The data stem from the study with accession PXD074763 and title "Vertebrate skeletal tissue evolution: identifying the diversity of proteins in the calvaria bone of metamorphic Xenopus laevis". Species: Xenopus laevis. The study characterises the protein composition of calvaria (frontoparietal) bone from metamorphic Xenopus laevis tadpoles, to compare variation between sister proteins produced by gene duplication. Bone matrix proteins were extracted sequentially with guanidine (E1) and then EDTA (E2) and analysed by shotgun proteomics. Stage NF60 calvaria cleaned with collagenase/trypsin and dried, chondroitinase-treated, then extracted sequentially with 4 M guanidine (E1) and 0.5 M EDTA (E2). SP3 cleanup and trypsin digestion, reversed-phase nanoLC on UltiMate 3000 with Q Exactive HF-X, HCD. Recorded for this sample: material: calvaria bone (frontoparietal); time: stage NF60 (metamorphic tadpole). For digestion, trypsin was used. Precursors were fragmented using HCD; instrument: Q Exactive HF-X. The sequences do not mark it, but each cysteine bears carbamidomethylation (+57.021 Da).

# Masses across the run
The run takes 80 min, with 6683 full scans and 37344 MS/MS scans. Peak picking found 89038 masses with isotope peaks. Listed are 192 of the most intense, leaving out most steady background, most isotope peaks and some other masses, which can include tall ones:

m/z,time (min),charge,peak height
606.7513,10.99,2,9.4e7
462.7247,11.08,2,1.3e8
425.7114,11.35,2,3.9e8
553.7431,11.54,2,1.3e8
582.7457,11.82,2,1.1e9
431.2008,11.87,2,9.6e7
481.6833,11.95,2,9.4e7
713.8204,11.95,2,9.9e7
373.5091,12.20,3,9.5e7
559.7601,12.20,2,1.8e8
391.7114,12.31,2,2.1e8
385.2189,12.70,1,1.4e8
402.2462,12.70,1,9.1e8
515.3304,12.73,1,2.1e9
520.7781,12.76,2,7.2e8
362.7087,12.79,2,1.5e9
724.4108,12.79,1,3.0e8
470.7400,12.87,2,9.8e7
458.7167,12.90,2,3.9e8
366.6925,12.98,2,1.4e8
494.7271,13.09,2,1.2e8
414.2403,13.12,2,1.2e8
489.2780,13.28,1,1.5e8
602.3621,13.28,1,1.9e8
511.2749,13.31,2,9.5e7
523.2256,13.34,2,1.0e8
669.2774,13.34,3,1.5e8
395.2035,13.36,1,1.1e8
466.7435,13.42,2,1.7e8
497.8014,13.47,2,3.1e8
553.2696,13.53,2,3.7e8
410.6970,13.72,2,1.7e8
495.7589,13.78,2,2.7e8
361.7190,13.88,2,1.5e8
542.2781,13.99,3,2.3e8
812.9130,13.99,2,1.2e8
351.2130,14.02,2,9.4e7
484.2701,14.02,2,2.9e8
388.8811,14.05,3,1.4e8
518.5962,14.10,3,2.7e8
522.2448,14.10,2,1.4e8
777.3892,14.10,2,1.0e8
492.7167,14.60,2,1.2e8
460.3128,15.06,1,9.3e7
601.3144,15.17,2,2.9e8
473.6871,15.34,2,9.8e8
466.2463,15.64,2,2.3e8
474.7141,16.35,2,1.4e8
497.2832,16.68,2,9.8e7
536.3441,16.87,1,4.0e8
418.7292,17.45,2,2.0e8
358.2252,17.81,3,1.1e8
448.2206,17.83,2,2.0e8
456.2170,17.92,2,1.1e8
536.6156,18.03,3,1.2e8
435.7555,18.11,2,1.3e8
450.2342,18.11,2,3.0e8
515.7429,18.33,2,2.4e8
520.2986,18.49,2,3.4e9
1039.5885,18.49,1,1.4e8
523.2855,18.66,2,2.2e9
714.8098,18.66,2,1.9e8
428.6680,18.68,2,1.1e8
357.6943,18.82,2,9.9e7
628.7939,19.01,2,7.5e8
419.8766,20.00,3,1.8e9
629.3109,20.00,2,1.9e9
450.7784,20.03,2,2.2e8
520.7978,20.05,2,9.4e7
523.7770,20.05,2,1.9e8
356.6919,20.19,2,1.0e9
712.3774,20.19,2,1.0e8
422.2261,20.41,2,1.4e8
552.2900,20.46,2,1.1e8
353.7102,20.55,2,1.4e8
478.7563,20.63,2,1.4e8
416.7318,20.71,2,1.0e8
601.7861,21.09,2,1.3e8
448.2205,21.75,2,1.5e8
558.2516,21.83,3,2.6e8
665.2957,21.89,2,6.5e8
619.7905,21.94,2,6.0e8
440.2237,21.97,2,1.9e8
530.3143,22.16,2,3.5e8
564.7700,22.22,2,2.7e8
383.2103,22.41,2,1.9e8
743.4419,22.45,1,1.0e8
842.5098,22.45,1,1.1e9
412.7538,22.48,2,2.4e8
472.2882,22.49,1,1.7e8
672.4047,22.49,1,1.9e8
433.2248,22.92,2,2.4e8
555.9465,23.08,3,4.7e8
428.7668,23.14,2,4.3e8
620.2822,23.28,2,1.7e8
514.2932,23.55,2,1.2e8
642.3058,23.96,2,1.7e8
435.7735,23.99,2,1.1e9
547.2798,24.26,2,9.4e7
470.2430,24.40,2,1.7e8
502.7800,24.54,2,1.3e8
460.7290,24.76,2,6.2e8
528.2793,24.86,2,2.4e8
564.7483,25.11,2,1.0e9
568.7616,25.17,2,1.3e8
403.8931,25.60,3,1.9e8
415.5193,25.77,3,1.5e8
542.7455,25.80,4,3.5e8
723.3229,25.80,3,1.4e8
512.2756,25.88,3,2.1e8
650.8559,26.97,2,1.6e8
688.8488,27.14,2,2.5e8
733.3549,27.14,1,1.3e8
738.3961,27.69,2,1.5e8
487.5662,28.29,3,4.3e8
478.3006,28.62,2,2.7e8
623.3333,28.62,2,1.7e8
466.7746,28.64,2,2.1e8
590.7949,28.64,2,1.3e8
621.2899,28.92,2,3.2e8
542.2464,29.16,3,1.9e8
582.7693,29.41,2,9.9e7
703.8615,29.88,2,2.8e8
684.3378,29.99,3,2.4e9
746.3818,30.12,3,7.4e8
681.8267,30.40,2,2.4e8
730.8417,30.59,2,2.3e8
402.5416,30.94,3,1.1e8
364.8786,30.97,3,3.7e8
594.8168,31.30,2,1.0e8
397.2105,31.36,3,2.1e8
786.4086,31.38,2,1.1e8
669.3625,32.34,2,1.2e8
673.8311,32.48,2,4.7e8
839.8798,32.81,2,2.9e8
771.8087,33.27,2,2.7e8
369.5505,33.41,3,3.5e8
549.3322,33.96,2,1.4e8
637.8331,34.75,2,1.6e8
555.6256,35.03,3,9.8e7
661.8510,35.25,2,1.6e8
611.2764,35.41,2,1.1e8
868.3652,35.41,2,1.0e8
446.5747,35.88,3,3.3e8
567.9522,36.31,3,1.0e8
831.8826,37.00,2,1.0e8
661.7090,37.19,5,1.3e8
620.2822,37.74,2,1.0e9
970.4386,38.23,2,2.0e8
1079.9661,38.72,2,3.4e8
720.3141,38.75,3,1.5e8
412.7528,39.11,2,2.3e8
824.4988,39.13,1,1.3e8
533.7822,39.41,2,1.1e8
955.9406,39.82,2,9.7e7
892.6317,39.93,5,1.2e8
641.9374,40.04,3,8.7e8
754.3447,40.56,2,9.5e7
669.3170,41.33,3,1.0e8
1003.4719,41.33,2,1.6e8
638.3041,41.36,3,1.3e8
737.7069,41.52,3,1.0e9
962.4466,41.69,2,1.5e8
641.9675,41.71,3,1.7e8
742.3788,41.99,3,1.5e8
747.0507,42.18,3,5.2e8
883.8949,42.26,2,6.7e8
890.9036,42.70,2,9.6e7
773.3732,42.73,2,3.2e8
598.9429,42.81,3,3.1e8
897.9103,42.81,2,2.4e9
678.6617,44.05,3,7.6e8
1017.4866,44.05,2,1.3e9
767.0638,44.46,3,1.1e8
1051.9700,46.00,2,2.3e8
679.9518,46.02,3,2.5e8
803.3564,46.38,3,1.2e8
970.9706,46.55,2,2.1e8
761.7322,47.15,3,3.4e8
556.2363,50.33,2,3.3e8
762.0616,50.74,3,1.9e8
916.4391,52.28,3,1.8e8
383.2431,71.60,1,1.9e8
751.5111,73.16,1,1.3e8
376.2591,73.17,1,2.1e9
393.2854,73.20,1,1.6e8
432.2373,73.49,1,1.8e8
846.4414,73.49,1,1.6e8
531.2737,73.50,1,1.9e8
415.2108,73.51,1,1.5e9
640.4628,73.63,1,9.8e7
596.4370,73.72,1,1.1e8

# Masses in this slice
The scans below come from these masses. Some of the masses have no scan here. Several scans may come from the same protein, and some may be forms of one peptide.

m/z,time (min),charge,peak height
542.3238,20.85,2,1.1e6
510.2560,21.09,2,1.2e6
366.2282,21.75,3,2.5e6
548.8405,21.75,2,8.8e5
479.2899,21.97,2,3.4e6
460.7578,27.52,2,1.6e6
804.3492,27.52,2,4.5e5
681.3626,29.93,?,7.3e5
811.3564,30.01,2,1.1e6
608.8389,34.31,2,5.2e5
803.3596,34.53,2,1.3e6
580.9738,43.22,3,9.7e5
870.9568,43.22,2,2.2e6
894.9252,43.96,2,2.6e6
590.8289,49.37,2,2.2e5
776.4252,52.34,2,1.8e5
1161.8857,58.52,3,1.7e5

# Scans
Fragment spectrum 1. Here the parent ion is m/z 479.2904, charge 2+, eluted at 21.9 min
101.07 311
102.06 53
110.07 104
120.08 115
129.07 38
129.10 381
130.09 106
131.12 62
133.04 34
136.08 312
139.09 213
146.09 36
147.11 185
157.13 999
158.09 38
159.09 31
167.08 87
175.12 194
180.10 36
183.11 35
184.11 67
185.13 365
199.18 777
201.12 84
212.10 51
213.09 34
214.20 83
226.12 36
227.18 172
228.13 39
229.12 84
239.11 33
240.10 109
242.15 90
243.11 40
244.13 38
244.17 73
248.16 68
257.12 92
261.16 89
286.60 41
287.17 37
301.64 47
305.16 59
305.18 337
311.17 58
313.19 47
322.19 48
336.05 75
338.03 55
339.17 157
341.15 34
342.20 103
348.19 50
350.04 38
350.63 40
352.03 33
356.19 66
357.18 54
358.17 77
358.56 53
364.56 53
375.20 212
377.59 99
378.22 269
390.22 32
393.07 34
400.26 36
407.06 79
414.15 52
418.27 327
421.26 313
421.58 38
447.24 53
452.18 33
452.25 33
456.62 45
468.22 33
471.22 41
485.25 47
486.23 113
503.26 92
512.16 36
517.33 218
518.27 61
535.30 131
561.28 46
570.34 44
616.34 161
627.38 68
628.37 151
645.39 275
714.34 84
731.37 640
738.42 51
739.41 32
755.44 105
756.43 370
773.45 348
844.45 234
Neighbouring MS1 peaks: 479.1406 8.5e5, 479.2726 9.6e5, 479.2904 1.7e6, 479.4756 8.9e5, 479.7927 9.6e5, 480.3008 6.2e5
Peak identities:
mz,ion
147.11,y1 +K
248.16,y2 +T
305.18,y3 +G
418.27,y4 +L
517.33,y5 +V
645.39,y6 +Q
773.45,y7 +Q
185.13,b2 +AL
313.19,b3 +Q
129.10,y1-H2O
130.09,y1-NH3
287.17,y3-H2O
400.26,y4-H2O
201.12,y4-NH3++
627.38,y6-H2O
628.37,y6-NH3
755.44,y7-H2O
756.43,y7-NH3
378.22,y7-H2O++
157.13,a2
356.19,QQV internal
101.07,immonium Q
What it could be:
  ALQQVLGTK - 0.99
Protein: Periostin (postn.S, A0A8J0UE27)

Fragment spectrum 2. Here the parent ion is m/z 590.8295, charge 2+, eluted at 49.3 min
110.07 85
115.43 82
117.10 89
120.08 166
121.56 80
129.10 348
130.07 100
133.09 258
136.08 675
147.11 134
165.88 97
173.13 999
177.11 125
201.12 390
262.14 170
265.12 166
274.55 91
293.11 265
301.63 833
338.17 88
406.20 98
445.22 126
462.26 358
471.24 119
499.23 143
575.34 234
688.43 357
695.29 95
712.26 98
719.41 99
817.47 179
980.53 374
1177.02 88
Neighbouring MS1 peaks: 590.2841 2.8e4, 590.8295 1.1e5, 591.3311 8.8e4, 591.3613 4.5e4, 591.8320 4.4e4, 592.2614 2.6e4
Peak identities:
mz,ion
147.11,y1 +K
262.14,y2 +D
462.26,y4 +SL
575.34,y5 +I
688.43,y6 +L
817.47,y7 +E
980.53,y8 +Y
201.12,b2 +SL
719.41,b6
129.10,y1-H2O
173.13,a2
265.12,YE-CO internal
293.11,YE internal
406.20,LYE internal
136.08,immonium Y
What it could be:
  SLYELISLDK - 0.99
Protein: a variant or close relative of Periostin (postn.S, A0A8J0UE27)

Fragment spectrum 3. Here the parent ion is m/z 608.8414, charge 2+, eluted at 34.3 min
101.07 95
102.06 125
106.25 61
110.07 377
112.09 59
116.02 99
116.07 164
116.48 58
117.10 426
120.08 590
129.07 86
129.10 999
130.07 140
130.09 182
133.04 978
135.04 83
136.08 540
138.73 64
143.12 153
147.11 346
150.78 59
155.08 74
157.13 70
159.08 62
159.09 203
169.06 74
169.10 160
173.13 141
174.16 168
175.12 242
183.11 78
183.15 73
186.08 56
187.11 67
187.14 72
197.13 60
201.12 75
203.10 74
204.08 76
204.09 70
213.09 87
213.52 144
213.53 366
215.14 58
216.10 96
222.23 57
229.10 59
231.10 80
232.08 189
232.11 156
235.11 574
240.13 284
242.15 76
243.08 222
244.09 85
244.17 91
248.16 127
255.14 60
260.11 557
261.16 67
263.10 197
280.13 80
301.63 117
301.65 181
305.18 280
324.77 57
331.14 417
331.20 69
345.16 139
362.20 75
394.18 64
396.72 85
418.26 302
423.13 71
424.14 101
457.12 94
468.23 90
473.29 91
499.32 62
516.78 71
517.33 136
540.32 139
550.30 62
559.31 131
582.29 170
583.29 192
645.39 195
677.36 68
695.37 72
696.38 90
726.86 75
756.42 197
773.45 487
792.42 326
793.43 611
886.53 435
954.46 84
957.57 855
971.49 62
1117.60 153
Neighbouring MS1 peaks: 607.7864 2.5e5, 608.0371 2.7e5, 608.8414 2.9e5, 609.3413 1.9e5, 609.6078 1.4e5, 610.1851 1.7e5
Relative to scan 1, this peptide measures about 259.10 Da heavier. The peaks in common include scan 1's y1, y2, y3, y4, y5, y6 and y7.
Peak identities:
mz,ion
147.11,y1 +K
248.16,y2 +T
305.18,y3 +G
418.26,y4 +L
517.33,y5 +V
645.39,y6 +Q
773.45,y7 +Q
886.53,y8 +L
957.57,y9 +A
1117.60,y10 +C
559.31,y10++
260.11,b2 +VC
331.14,b3 +A
129.10,y1-H2O
130.09,y1-NH3
499.32,y5-H2O
756.42,y7-NH3
550.30,y10-H2O++
232.11,a2
345.16,CAL internal
101.07,immonium Q
133.04,immonium C(cam)
What it could be:
  VCALQQVLGTK - 0.99
Protein: Periostin (postn.S, A0A8J0UE27)

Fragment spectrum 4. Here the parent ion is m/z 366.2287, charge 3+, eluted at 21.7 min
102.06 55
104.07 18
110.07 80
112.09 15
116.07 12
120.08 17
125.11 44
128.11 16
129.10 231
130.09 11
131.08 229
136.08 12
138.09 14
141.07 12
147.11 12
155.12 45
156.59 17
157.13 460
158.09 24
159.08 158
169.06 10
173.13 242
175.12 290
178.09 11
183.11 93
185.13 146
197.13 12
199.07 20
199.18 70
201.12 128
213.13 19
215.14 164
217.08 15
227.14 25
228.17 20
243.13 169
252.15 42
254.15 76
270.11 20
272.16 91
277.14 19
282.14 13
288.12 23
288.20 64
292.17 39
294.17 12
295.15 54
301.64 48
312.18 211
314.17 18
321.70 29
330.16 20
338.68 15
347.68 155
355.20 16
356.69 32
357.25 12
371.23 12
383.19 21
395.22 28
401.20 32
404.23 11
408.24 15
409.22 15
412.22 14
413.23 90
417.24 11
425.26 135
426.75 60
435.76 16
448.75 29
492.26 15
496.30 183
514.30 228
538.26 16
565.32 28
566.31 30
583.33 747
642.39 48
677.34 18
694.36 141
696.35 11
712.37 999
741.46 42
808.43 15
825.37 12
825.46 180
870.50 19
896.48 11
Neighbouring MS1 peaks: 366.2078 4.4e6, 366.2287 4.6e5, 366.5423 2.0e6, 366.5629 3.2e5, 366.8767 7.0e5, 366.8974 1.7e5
Peak identities:
mz,ion
175.12,y1 +R
288.20,y2 +I
417.24,y3 +E
514.30,y4 +P
642.39,y5 +K
321.70,y5++
741.46,y6 +V
371.23,y6++
870.50,y7 +E
435.76,y7++
158.09,y1-NH3
426.75,y7-H2O++
199.18,a2
102.06,immonium E
112.09,immonium R-NH3
What it could be:
  IIEVKPEIR - 0.90
Protein: a variant or close relative of Periostin (postn.S, A0A8J0UE27)
Another precursor seems to contribute: LSAIESAIHR (3+, m/z 366.21): b2 201.12, b3 272.16, y2 312.18, y3 425.26, y4 496.30, y5 583.33, y6 712.37, y7 825.46

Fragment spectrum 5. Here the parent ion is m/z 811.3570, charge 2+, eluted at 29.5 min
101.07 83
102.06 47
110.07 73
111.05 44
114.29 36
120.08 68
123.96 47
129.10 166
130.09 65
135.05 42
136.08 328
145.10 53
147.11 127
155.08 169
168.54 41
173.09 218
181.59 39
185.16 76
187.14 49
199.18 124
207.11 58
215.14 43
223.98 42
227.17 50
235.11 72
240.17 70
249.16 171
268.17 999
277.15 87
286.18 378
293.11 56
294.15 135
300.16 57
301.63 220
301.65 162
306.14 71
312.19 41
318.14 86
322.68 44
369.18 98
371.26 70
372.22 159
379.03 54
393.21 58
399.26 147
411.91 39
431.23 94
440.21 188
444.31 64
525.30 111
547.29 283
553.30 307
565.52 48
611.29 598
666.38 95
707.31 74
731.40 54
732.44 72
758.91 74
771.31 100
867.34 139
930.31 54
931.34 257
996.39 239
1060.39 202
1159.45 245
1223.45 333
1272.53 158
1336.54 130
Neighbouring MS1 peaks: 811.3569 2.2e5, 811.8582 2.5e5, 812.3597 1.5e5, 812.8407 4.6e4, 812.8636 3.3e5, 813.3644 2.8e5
Peak identities:
mz,ion
147.11,y1 +K
294.15,y2 +M(ox)
611.29,y5 +PGY
771.31,y6 +C
931.34,y7 +C
1060.39,y8 +E
1223.45,y9 +Y
1336.54,y10 +L
173.09,b2 +AT
286.18,b3 +I
399.26,b4 +L
129.10,y1-H2O
130.09,y1-NH3
393.21,y3-CH4SO
547.29,y5-CH4SO
707.31,y6-CH4SO
867.34,y7-CH4SO
996.39,y8-CH4SO
1159.45,y9-CH4SO
1272.53,y10-CH4SO
155.08,b2-H2O
268.17,b3-H2O
145.10,a2
371.26,a4
187.14,TI-CO internal
199.18,IL-CO internal
215.14,TI internal
227.17,IL internal
249.16,LY-CO internal
277.15,LY internal
293.11,YE internal
318.14,PGY internal
102.06,immonium E
136.08,immonium Y
What it could be:
  ATILYECCPGYM(ox)K - 0.99
Protein: Periostin (postn.S, A0A8J0UE27)

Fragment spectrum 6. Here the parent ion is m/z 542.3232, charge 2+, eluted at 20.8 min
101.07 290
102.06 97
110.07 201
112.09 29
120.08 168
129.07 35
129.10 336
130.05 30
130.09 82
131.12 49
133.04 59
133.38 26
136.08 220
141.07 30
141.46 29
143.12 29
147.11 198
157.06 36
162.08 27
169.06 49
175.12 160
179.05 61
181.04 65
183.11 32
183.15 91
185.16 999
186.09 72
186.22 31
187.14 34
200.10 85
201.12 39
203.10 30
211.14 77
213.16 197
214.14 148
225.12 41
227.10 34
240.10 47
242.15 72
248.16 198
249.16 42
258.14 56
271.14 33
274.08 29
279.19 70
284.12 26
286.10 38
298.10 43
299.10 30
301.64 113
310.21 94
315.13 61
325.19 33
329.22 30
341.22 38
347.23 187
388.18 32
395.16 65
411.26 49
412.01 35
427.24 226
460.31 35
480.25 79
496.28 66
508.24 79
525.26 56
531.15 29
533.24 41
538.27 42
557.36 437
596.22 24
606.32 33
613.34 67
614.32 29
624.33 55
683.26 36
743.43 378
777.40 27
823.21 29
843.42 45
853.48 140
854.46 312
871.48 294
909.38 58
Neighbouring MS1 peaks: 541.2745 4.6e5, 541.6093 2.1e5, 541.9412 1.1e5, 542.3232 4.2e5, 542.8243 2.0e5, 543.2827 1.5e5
Peak identities:
mz,ion
147.11,y1 +K
248.16,y2 +T
347.23,y3 +V
460.31,y4 +I
557.36,y5 +P
279.19,y5++
743.43,y7 +GE
871.48,y8 +Q
213.16,b2 +VI
341.22,b3 +Q
624.33,b6 +GEP
129.10,y1-H2O
130.09,y1-NH3
329.22,y3-H2O
853.48,y8-H2O
854.46,y8-NH3
427.24,y8-H2O++
606.32,b6-H2O
185.16,a2
183.11,VT-H2O internal
183.15,PI-CO internal
186.09,QG internal
201.12,VT internal
211.14,PI internal
227.10,EP internal
242.15,IQ internal
284.12,GEP internal
310.21,PIV internal
315.13,QGE internal
411.26,PIVT internal
101.07,immonium Q
102.06,immonium E
What it could be:
  VIQGEPIVTK - 0.99
Protein: a variant or close relative of Periostin (postn.S, A0A8J0UE27)

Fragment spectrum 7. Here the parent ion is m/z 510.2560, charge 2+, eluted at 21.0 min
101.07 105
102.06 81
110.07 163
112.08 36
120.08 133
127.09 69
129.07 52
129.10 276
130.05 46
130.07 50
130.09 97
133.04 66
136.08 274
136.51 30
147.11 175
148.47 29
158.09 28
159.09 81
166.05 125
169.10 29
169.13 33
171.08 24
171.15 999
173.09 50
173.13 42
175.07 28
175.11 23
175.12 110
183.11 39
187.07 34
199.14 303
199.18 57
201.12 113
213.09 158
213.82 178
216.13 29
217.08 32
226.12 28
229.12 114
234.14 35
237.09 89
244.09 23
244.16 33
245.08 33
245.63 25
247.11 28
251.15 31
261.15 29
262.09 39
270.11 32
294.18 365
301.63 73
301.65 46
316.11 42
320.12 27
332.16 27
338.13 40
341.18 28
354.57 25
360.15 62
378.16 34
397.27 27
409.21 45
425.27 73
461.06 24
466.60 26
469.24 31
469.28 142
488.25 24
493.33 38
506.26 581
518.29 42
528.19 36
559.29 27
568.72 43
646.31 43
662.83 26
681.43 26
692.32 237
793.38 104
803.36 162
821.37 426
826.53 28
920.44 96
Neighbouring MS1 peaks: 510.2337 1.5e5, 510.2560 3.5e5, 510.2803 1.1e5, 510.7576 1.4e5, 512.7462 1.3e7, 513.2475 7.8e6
Peak identities:
mz,ion
147.11,y1 +K
294.18,y2 +F
409.21,y3 +D
506.26,y4 +P
692.32,y6 +GE
821.37,y7 +E
920.44,y8 +V
199.14,b2 +VV
129.10,y1-H2O
130.09,y1-NH3
488.25,y4-H2O
803.36,y7-H2O
171.15,a2
187.07,EG internal
201.12,VE-CO internal
213.09,PD internal
229.12,VE internal
316.11,EGE internal
360.15,PDF internal
102.06,immonium E
120.08,immonium F
What it could be:
  VVEGEPDFK - 0.99
Protein: a variant or close relative of Periostin (postn.S, A0A8J0UE27)

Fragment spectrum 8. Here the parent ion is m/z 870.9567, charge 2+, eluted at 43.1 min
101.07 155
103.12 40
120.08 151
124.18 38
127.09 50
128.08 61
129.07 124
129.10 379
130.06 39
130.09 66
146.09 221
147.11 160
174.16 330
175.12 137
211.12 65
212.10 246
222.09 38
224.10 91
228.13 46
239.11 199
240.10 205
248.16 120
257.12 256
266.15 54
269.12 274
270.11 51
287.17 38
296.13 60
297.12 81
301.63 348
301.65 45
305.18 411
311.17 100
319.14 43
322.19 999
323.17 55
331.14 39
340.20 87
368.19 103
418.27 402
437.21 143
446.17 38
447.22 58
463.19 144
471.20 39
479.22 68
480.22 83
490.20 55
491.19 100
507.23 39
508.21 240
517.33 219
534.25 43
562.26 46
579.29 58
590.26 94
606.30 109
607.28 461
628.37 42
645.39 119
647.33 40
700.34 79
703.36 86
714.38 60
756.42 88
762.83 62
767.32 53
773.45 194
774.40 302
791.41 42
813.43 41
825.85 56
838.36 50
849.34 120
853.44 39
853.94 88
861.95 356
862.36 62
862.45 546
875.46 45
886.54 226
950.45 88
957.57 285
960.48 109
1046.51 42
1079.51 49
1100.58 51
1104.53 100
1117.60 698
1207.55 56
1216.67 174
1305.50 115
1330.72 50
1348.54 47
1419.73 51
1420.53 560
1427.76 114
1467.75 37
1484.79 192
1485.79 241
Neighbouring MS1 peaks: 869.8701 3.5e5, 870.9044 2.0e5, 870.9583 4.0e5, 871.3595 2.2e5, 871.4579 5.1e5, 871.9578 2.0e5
Relative to scan 3, this peptide measures about 524.23 Da heavier. The peaks in common include that scan's y3, y4, y5, y6, y7, y8, y9 and y10.
Peak identities:
mz,ion
147.11,y1 +K
248.16,y2 +T
305.18,y3 +G
418.27,y4 +L
517.33,y5 +V
645.39,y6 +Q
773.45,y7 +Q
886.54,y8 +L
957.57,y9 +A
1117.60,y10 +C
1216.67,y11 +V
1330.72,y12 +N
1427.76,y13 +P
714.38,y13++
1484.79,y14 +G
257.12,b2 +QQ
129.10,y1-H2O
130.09,y1-NH3
287.17,y3-H2O
628.37,y6-NH3
756.42,y7-NH3
1100.58,y10-NH3
1467.75,y14-NH3
239.11,b2-H2O
240.10,b2-NH3
296.13,b3-H2O
297.12,b3-NH3
507.23,b5-H2O
508.21,b5-NH3
606.30,b6-H2O
607.28,b6-NH3
767.32,b7-NH3
950.45,b9-H2O
1207.55,b11-NH3
101.07,a1
861.95,parent-H2O++
212.10,PN internal
228.13,QV internal
269.12,GPN internal
311.17,PNV internal
331.14,VCA internal
368.19,GPNV internal
471.20,PNVC internal
862.45,parent-H2O++ iso1
1485.79,y14 iso1
What it could be:
  QQGPNVCALQQVLGTK - 0.99
Protein: Periostin (postn.S, A0A8J0UE27)

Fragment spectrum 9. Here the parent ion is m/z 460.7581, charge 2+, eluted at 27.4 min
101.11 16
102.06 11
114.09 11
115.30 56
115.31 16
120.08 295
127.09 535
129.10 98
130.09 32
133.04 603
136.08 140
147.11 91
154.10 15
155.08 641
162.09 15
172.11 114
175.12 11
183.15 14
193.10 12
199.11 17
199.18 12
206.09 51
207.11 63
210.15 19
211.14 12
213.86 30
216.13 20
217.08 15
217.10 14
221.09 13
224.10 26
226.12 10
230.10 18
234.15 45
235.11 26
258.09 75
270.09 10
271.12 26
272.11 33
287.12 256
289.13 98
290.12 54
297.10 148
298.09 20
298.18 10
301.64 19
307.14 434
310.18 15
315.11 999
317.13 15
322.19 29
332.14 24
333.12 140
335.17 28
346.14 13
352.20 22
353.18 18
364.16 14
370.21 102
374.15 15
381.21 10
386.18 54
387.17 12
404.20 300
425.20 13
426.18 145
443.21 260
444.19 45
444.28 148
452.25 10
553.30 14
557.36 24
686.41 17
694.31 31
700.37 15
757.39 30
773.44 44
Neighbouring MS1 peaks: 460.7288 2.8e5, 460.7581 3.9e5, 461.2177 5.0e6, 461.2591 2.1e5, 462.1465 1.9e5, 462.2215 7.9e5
Peak identities:
mz,ion
147.11,y1 +K
234.15,y2 +S
444.28,y4 +PL
557.36,y5 +I
686.41,y6 +E
773.44,y7 +S
235.11,b2 +FS
129.10,y1-H2O
130.09,y1-NH3
216.13,y2-H2O
217.10,b2-H2O
346.14,b3-H2O
207.11,a2
101.11,immonium K
102.06,immonium E
120.08,immonium F
What it could be:
  FSEIPLSK - 0.90
Protein: a variant or close relative of Periostin (postn.S, A0A8J0UE27)
Another precursor seems to contribute: YGFTAAYK (2+, m/z 460.73): b2 221.09, y2 310.18, y3 381.21, y4 452.25, y5 553.30, y6 700.37, y7 757.39

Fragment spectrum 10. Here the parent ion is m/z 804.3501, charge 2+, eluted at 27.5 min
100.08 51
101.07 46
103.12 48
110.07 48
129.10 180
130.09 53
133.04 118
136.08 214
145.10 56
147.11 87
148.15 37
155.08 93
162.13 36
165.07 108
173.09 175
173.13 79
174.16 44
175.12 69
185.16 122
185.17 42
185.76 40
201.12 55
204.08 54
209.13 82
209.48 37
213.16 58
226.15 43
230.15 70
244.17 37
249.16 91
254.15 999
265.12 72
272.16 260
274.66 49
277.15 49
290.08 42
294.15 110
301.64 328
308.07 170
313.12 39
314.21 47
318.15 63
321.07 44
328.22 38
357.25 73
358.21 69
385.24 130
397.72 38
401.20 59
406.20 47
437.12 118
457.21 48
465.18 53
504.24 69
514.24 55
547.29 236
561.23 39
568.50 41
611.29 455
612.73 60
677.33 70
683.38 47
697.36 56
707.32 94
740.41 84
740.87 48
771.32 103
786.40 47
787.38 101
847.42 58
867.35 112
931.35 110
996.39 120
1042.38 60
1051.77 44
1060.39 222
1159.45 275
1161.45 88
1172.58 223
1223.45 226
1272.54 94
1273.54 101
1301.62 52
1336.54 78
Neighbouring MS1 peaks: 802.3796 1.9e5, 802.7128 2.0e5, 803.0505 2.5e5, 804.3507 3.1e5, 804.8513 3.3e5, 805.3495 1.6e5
Peak identities:
mz,ion
147.11,y1 +K
294.15,y2 +M(ox)
457.21,y3 +Y
514.24,y4 +G
611.29,y5 +P
771.32,y6 +C
931.35,y7 +C
1060.39,y8 +E
1223.45,y9 +Y
1336.54,y10 +L
173.09,b2 +AT
272.16,b3 +V
385.24,b4 +L
129.10,y1-H2O
130.09,y1-NH3
230.15,y2-CH4SO
547.29,y5-CH4SO
707.32,y6-CH4SO
867.35,y7-CH4SO
996.39,y8-CH4SO
1042.38,y8-H2O
1159.45,y9-CH4SO
1272.54,y10-CH4SO
155.08,b2-H2O
254.15,b3-H2O
145.10,a2
244.17,a3
357.25,a4
173.13,TV-CO internal
185.16,VL-CO internal
201.12,TV internal
213.16,VL internal
249.16,LY-CO internal
277.15,LY internal
290.08,EC internal
314.21,TVL internal
318.15,PGY internal
321.07,CC internal
406.20,LYE internal
465.18,PGYM(ox) internal
133.04,immonium C(cam)
136.08,immonium Y
1273.54,y10-CH4SO iso1
What it could be:
  ATVLYECCPGYM(ox)K - 0.99
Protein: a variant or close relative of Periostin (postn.S, A0A8J0UE27)

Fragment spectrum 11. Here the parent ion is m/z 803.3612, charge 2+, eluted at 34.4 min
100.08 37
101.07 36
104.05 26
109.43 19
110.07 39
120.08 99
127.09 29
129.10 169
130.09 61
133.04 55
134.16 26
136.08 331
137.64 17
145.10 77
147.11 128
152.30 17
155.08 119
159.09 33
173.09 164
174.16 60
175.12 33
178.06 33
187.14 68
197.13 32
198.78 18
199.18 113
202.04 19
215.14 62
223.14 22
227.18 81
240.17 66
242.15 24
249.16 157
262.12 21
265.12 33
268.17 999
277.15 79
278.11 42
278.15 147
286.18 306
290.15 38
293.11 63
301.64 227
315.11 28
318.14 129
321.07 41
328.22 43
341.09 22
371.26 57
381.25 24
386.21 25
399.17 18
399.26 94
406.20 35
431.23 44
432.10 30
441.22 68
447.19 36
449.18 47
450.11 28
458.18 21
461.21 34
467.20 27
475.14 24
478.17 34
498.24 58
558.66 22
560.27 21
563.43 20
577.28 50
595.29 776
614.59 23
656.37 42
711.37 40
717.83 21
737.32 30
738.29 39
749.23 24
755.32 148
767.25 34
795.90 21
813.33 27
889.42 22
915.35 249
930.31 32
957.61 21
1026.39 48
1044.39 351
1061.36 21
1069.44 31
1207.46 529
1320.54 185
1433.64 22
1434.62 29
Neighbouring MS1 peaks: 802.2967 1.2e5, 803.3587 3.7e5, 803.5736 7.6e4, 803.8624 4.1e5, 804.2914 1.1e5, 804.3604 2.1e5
Against scan 5, this peptide measures about 15.99 Da lighter. Shared peaks include scan 5's b2, b3, b4 and y1. Moved by the same mass: scan 5's y2 to 278.15, y5 to 595.29, y6 to 755.32, y7 to 915.35, y8 to 1044.39.
Peak identities:
mz,ion
147.11,y1 +K
278.15,y2 +M
441.22,y3 +Y
498.24,y4 +G
595.29,y5 +P
755.32,y6 +C
915.35,y7 +C
458.18,y7++
1044.39,y8 +E
1207.46,y9 +Y
1320.54,y10 +L
173.09,b2 +AT
286.18,b3 +I
399.26,b4 +L
129.10,y1-H2O
130.09,y1-NH3
738.29,y6-NH3
1026.39,y8-H2O
155.08,b2-H2O
268.17,b3-H2O
381.25,b4-H2O
145.10,a2
371.26,a4
187.14,TI-CO internal
197.13,TI-H2O internal
199.18,IL-CO internal
215.14,TI internal
227.18,IL internal
249.16,LY-CO internal
265.12,YE-CO internal
277.15,LY internal
293.11,YE internal
315.11,CPG internal
318.14,PGY internal
321.07,CC internal
328.22,TIL internal
406.20,LYE internal
432.10,ECC-H2O internal
449.18,PGYM internal
450.11,ECC internal
475.14,CCPG internal
478.17,CPGY internal
104.05,immonium M
133.04,immonium C(cam)
136.08,immonium Y
What it could be:
  ATILYECCPGYMK - 0.99
Protein: Periostin (postn.S, A0A8J0UE27)

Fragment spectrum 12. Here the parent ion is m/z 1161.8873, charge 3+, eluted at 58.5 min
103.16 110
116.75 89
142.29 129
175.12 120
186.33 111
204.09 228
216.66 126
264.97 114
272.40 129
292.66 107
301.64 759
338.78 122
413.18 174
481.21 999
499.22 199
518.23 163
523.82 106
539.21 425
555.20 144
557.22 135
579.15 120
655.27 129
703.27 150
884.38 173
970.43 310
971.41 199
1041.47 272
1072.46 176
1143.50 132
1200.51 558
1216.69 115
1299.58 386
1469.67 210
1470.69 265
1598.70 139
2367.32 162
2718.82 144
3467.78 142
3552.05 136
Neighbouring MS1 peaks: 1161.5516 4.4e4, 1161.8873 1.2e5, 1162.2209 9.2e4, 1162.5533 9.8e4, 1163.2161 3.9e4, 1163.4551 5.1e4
Peak identities:
mz,ion
175.12,y1 +R
655.27,y5
884.38,y7 +TQ
971.41,y8 +S
1072.46,y9 +T
1143.50,y10 +A
1200.51,y11 +G
1299.58,y12 +V
1469.67,y14 +GI
1470.69,y28++
703.27,b7
970.43,b10 +PAV
1041.47,b11 +A
What it could be:
  IN(deam)GEAGCPAVAPIDNVYGTLGIVGATSTQDYSDR as its M+1 isotope - 0.90
Protein: a variant or close relative of Periostin (postn.S, A0A8J0UE27)

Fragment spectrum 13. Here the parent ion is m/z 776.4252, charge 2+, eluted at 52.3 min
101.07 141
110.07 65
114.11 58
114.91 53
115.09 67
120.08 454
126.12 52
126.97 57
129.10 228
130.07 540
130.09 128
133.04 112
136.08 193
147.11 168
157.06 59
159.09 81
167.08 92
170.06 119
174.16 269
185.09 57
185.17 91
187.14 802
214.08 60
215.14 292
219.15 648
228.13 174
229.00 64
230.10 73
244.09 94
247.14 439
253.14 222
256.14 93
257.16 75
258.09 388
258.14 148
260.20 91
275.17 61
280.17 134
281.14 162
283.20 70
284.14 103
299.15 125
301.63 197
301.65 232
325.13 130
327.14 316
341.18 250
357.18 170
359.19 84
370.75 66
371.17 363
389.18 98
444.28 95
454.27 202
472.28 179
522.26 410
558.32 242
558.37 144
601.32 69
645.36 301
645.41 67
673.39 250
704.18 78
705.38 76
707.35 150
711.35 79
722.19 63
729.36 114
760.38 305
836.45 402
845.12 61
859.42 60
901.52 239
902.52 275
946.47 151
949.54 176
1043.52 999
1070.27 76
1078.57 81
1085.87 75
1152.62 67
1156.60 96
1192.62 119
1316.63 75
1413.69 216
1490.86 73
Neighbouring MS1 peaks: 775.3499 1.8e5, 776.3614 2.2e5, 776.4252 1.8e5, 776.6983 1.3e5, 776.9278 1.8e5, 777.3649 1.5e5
Peak identities:
mz,ion
147.11,y1 +K
260.20,y2 +L
558.37,y5 +GQI
673.39,y6 +N(deam)
836.45,y7 +Y
949.54,y8 +L
1078.57,y9 +E
1192.62,y10 +N
247.14,b2 +FV
129.10,y1-H2O
130.09,y1-NH3
219.15,a2
357.18,LNE internal
101.07,immonium Q
120.08,immonium F
136.08,immonium Y
What it could be:
  FVLNELYN(deam)GQILK - 0.99
Protein: a variant or close relative of Periostin (postn.S, A0A8J0UE27)

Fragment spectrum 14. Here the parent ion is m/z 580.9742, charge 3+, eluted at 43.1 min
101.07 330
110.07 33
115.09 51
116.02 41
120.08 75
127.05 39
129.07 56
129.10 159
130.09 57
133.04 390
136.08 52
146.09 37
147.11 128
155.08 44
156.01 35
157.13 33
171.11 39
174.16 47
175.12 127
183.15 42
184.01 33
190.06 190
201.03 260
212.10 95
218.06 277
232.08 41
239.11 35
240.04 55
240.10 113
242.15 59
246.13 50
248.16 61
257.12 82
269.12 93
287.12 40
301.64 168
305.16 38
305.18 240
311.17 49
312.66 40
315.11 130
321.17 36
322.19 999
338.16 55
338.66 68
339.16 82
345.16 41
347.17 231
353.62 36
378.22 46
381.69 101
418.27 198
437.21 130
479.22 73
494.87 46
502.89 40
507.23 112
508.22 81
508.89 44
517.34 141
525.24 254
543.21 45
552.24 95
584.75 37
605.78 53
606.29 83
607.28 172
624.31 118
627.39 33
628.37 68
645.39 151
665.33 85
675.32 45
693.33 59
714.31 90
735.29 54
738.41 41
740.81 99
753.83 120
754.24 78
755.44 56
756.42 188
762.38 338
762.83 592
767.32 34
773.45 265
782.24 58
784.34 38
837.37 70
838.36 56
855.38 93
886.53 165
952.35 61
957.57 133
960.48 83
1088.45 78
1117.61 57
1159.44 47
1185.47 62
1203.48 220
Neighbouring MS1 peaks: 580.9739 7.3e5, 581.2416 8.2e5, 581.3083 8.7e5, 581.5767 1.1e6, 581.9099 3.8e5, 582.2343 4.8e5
Same neutral mass as scan 8, at another charge and at about the same time. Shared peaks include scan 8's y3, y4, y5, y6, y7, y8, y9 and y10.
Peak identities:
mz,ion
147.11,y1 +K
248.16,y2 +T
305.18,y3 +G
418.27,y4 +L
517.34,y5 +V
645.39,y6 +Q
773.45,y7 +Q
886.53,y8 +L
957.57,y9 +A
1117.61,y10 +C
257.12,b2 +QQ
525.24,b5 +GPN
624.31,b6 +V
784.34,b7 +C
855.38,b8 +A
129.10,y1-H2O
130.09,y1-NH3
627.39,y6-H2O
628.37,y6-NH3
755.44,y7-H2O
756.42,y7-NH3
378.22,y7-H2O++
239.11,b2-H2O
240.10,b2-NH3
507.23,b5-H2O
508.22,b5-NH3
606.29,b6-H2O
607.28,b6-NH3
767.32,b7-NH3
837.37,b8-H2O
838.36,b8-NH3
101.07,a1
269.12,GPN internal
311.17,PNV internal
345.16,CAL internal
133.04,immonium C(cam)
What it could be:
  QQGPNVCALQQVLGTK - 0.99
Protein: Periostin (postn.S, A0A8J0UE27)

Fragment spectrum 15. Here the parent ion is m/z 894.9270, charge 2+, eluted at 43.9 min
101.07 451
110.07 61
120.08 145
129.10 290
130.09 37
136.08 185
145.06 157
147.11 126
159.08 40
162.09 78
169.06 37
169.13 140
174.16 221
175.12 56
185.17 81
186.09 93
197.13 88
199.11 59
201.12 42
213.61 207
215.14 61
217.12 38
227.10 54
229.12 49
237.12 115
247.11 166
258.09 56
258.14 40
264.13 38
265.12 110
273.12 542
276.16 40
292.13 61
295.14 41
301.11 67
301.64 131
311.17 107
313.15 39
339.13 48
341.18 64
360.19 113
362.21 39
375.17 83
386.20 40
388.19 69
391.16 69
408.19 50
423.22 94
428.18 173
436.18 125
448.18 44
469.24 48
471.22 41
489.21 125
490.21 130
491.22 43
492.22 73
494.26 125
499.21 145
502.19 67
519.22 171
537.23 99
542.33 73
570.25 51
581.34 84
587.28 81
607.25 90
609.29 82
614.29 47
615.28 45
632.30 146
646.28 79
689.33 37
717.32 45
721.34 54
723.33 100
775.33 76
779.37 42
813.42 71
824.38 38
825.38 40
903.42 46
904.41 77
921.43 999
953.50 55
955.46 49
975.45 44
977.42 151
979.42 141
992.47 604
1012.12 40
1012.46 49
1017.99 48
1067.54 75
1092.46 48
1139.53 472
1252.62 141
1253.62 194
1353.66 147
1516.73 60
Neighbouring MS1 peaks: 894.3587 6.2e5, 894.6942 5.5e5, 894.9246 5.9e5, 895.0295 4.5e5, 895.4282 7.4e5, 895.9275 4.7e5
Peak identities:
mz,ion
147.11,y1 +K
276.16,y2 +E
423.22,y3 +F
494.26,y4 +A
609.29,y5 +D
723.33,y6 +N
824.38,y7 +T
921.43,y8 +P
992.47,y9 +A
1139.53,y10 +F
1252.62,y11 +L
1353.66,y12 +T
1516.73,y13 +Y
145.06,b2 +SG
273.12,b3 +Q
436.18,b4 +Y
537.23,b5 +T
129.10,y1-H2O
130.09,y1-NH3
258.14,y2-H2O
903.42,y8-H2O
904.41,y8-NH3
975.45,y9-NH3
519.22,b5-H2O
632.30,b6-H2O
779.37,b7-H2O
408.19,a4
186.09,GQ internal
197.13,TL-H2O internal
199.11,PT internal
215.14,TL internal
237.12,YT-CO internal
247.11,YT-H2O internal
264.13,QY-CO internal
265.12,YT internal
292.13,QY internal
295.14,PTN-H2O internal
301.11,NDA internal
313.15,PTN internal
362.21,TLF internal
428.18,PTND internal
448.18,NDAF internal
499.21,PTNDA internal
646.28,PTNDAF internal
101.07,immonium Q
120.08,immonium F
136.08,immonium Y
825.38,y7 iso1
1253.62,y11 iso1
What it could be:
  SGQYTLFAPTNDAFEK - 0.99
Protein: a variant or close relative of Periostin (postn.S, A0A8J0UE27)

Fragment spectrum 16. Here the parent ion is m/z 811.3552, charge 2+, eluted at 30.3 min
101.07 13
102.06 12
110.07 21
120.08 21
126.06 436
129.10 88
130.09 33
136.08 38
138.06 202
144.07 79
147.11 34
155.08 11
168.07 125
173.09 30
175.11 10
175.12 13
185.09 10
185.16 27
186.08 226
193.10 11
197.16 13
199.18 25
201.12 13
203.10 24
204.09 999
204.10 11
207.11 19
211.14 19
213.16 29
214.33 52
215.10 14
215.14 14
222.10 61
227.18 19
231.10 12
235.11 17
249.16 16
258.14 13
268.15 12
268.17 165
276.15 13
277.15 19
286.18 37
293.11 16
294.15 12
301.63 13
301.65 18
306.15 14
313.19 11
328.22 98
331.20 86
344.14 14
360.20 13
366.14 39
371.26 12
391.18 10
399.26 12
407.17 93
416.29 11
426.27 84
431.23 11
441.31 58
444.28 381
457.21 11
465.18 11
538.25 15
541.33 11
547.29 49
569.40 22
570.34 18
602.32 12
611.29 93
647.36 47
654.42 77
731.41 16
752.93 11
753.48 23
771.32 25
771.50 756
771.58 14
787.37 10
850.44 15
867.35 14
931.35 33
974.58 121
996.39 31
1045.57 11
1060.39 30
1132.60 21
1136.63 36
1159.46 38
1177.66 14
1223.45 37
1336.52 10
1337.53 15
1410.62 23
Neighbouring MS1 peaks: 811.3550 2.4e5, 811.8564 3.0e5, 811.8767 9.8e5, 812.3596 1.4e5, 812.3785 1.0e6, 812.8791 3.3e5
The same precursor as scan 5. The peaks in common include scan 5's b4, y1, y2, y5, y6, y7, y8 and y9.
Peak identities:
mz,ion
147.11,y1 +K
294.15,y2 +M(ox)
457.21,y3 +Y
611.29,y5 +PG
771.32,y6 +C
931.35,y7 +C
1060.39,y8 +E
1223.45,y9 +Y
173.09,b2 +AT
286.18,b3 +I
399.26,b4 +L
129.10,y1-H2O
130.09,y1-NH3
547.29,y5-CH4SO
867.35,y7-CH4SO
996.39,y8-CH4SO
1159.46,y9-CH4SO
155.08,b2-H2O
268.17,b3-H2O
371.26,a4
102.06,immonium E
136.08,immonium Y
What it could be:
  ATILYECCPGYM(ox)K - 0.90
Protein: Periostin (postn.S, A0A8J0UE27)

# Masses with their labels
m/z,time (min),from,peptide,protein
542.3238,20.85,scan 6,VIQGEPIVTK,a variant or close relative of postn.S
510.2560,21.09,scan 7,VVEGEPDFK,a variant or close relative of postn.S
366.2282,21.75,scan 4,IIEVKPEIR,a variant or close relative of postn.S
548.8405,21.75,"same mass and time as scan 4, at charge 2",IIEVKPEIR,a variant or close relative of postn.S
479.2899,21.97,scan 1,ALQQVLGTK,postn.S
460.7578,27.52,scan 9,FSEIPLSK,a variant or close relative of postn.S
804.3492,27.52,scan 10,ATVLYECCPGYM(ox)K,a variant or close relative of postn.S
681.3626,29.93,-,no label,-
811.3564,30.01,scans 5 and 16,ATILYECCPGYM(ox)K,postn.S
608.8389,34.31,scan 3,VCALQQVLGTK,postn.S
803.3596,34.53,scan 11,ATILYECCPGYMK,postn.S
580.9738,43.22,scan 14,QQGPNVCALQQVLGTK,postn.S
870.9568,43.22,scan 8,QQGPNVCALQQVLGTK,postn.S
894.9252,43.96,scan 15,SGQYTLFAPTNDAFEK,a variant or close relative of postn.S
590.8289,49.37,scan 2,SLYELISLDK,a variant or close relative of postn.S
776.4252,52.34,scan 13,FVLNELYN(deam)GQILK,a variant or close relative of postn.S
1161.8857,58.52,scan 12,IN(deam)GEAGCPAVAPIDNVYGTLGIVGATSTQDYSDR as its M+1 isotope,a variant or close relative of postn.S

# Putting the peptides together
- Scans 1, 2, 3, 4, 5, 6, 7, 8, 9, 10, 11, 12, 13, 14, 15 and 16: 13 peptides of Periostin (postn.S, A0A8J0UE27) or of its close relatives.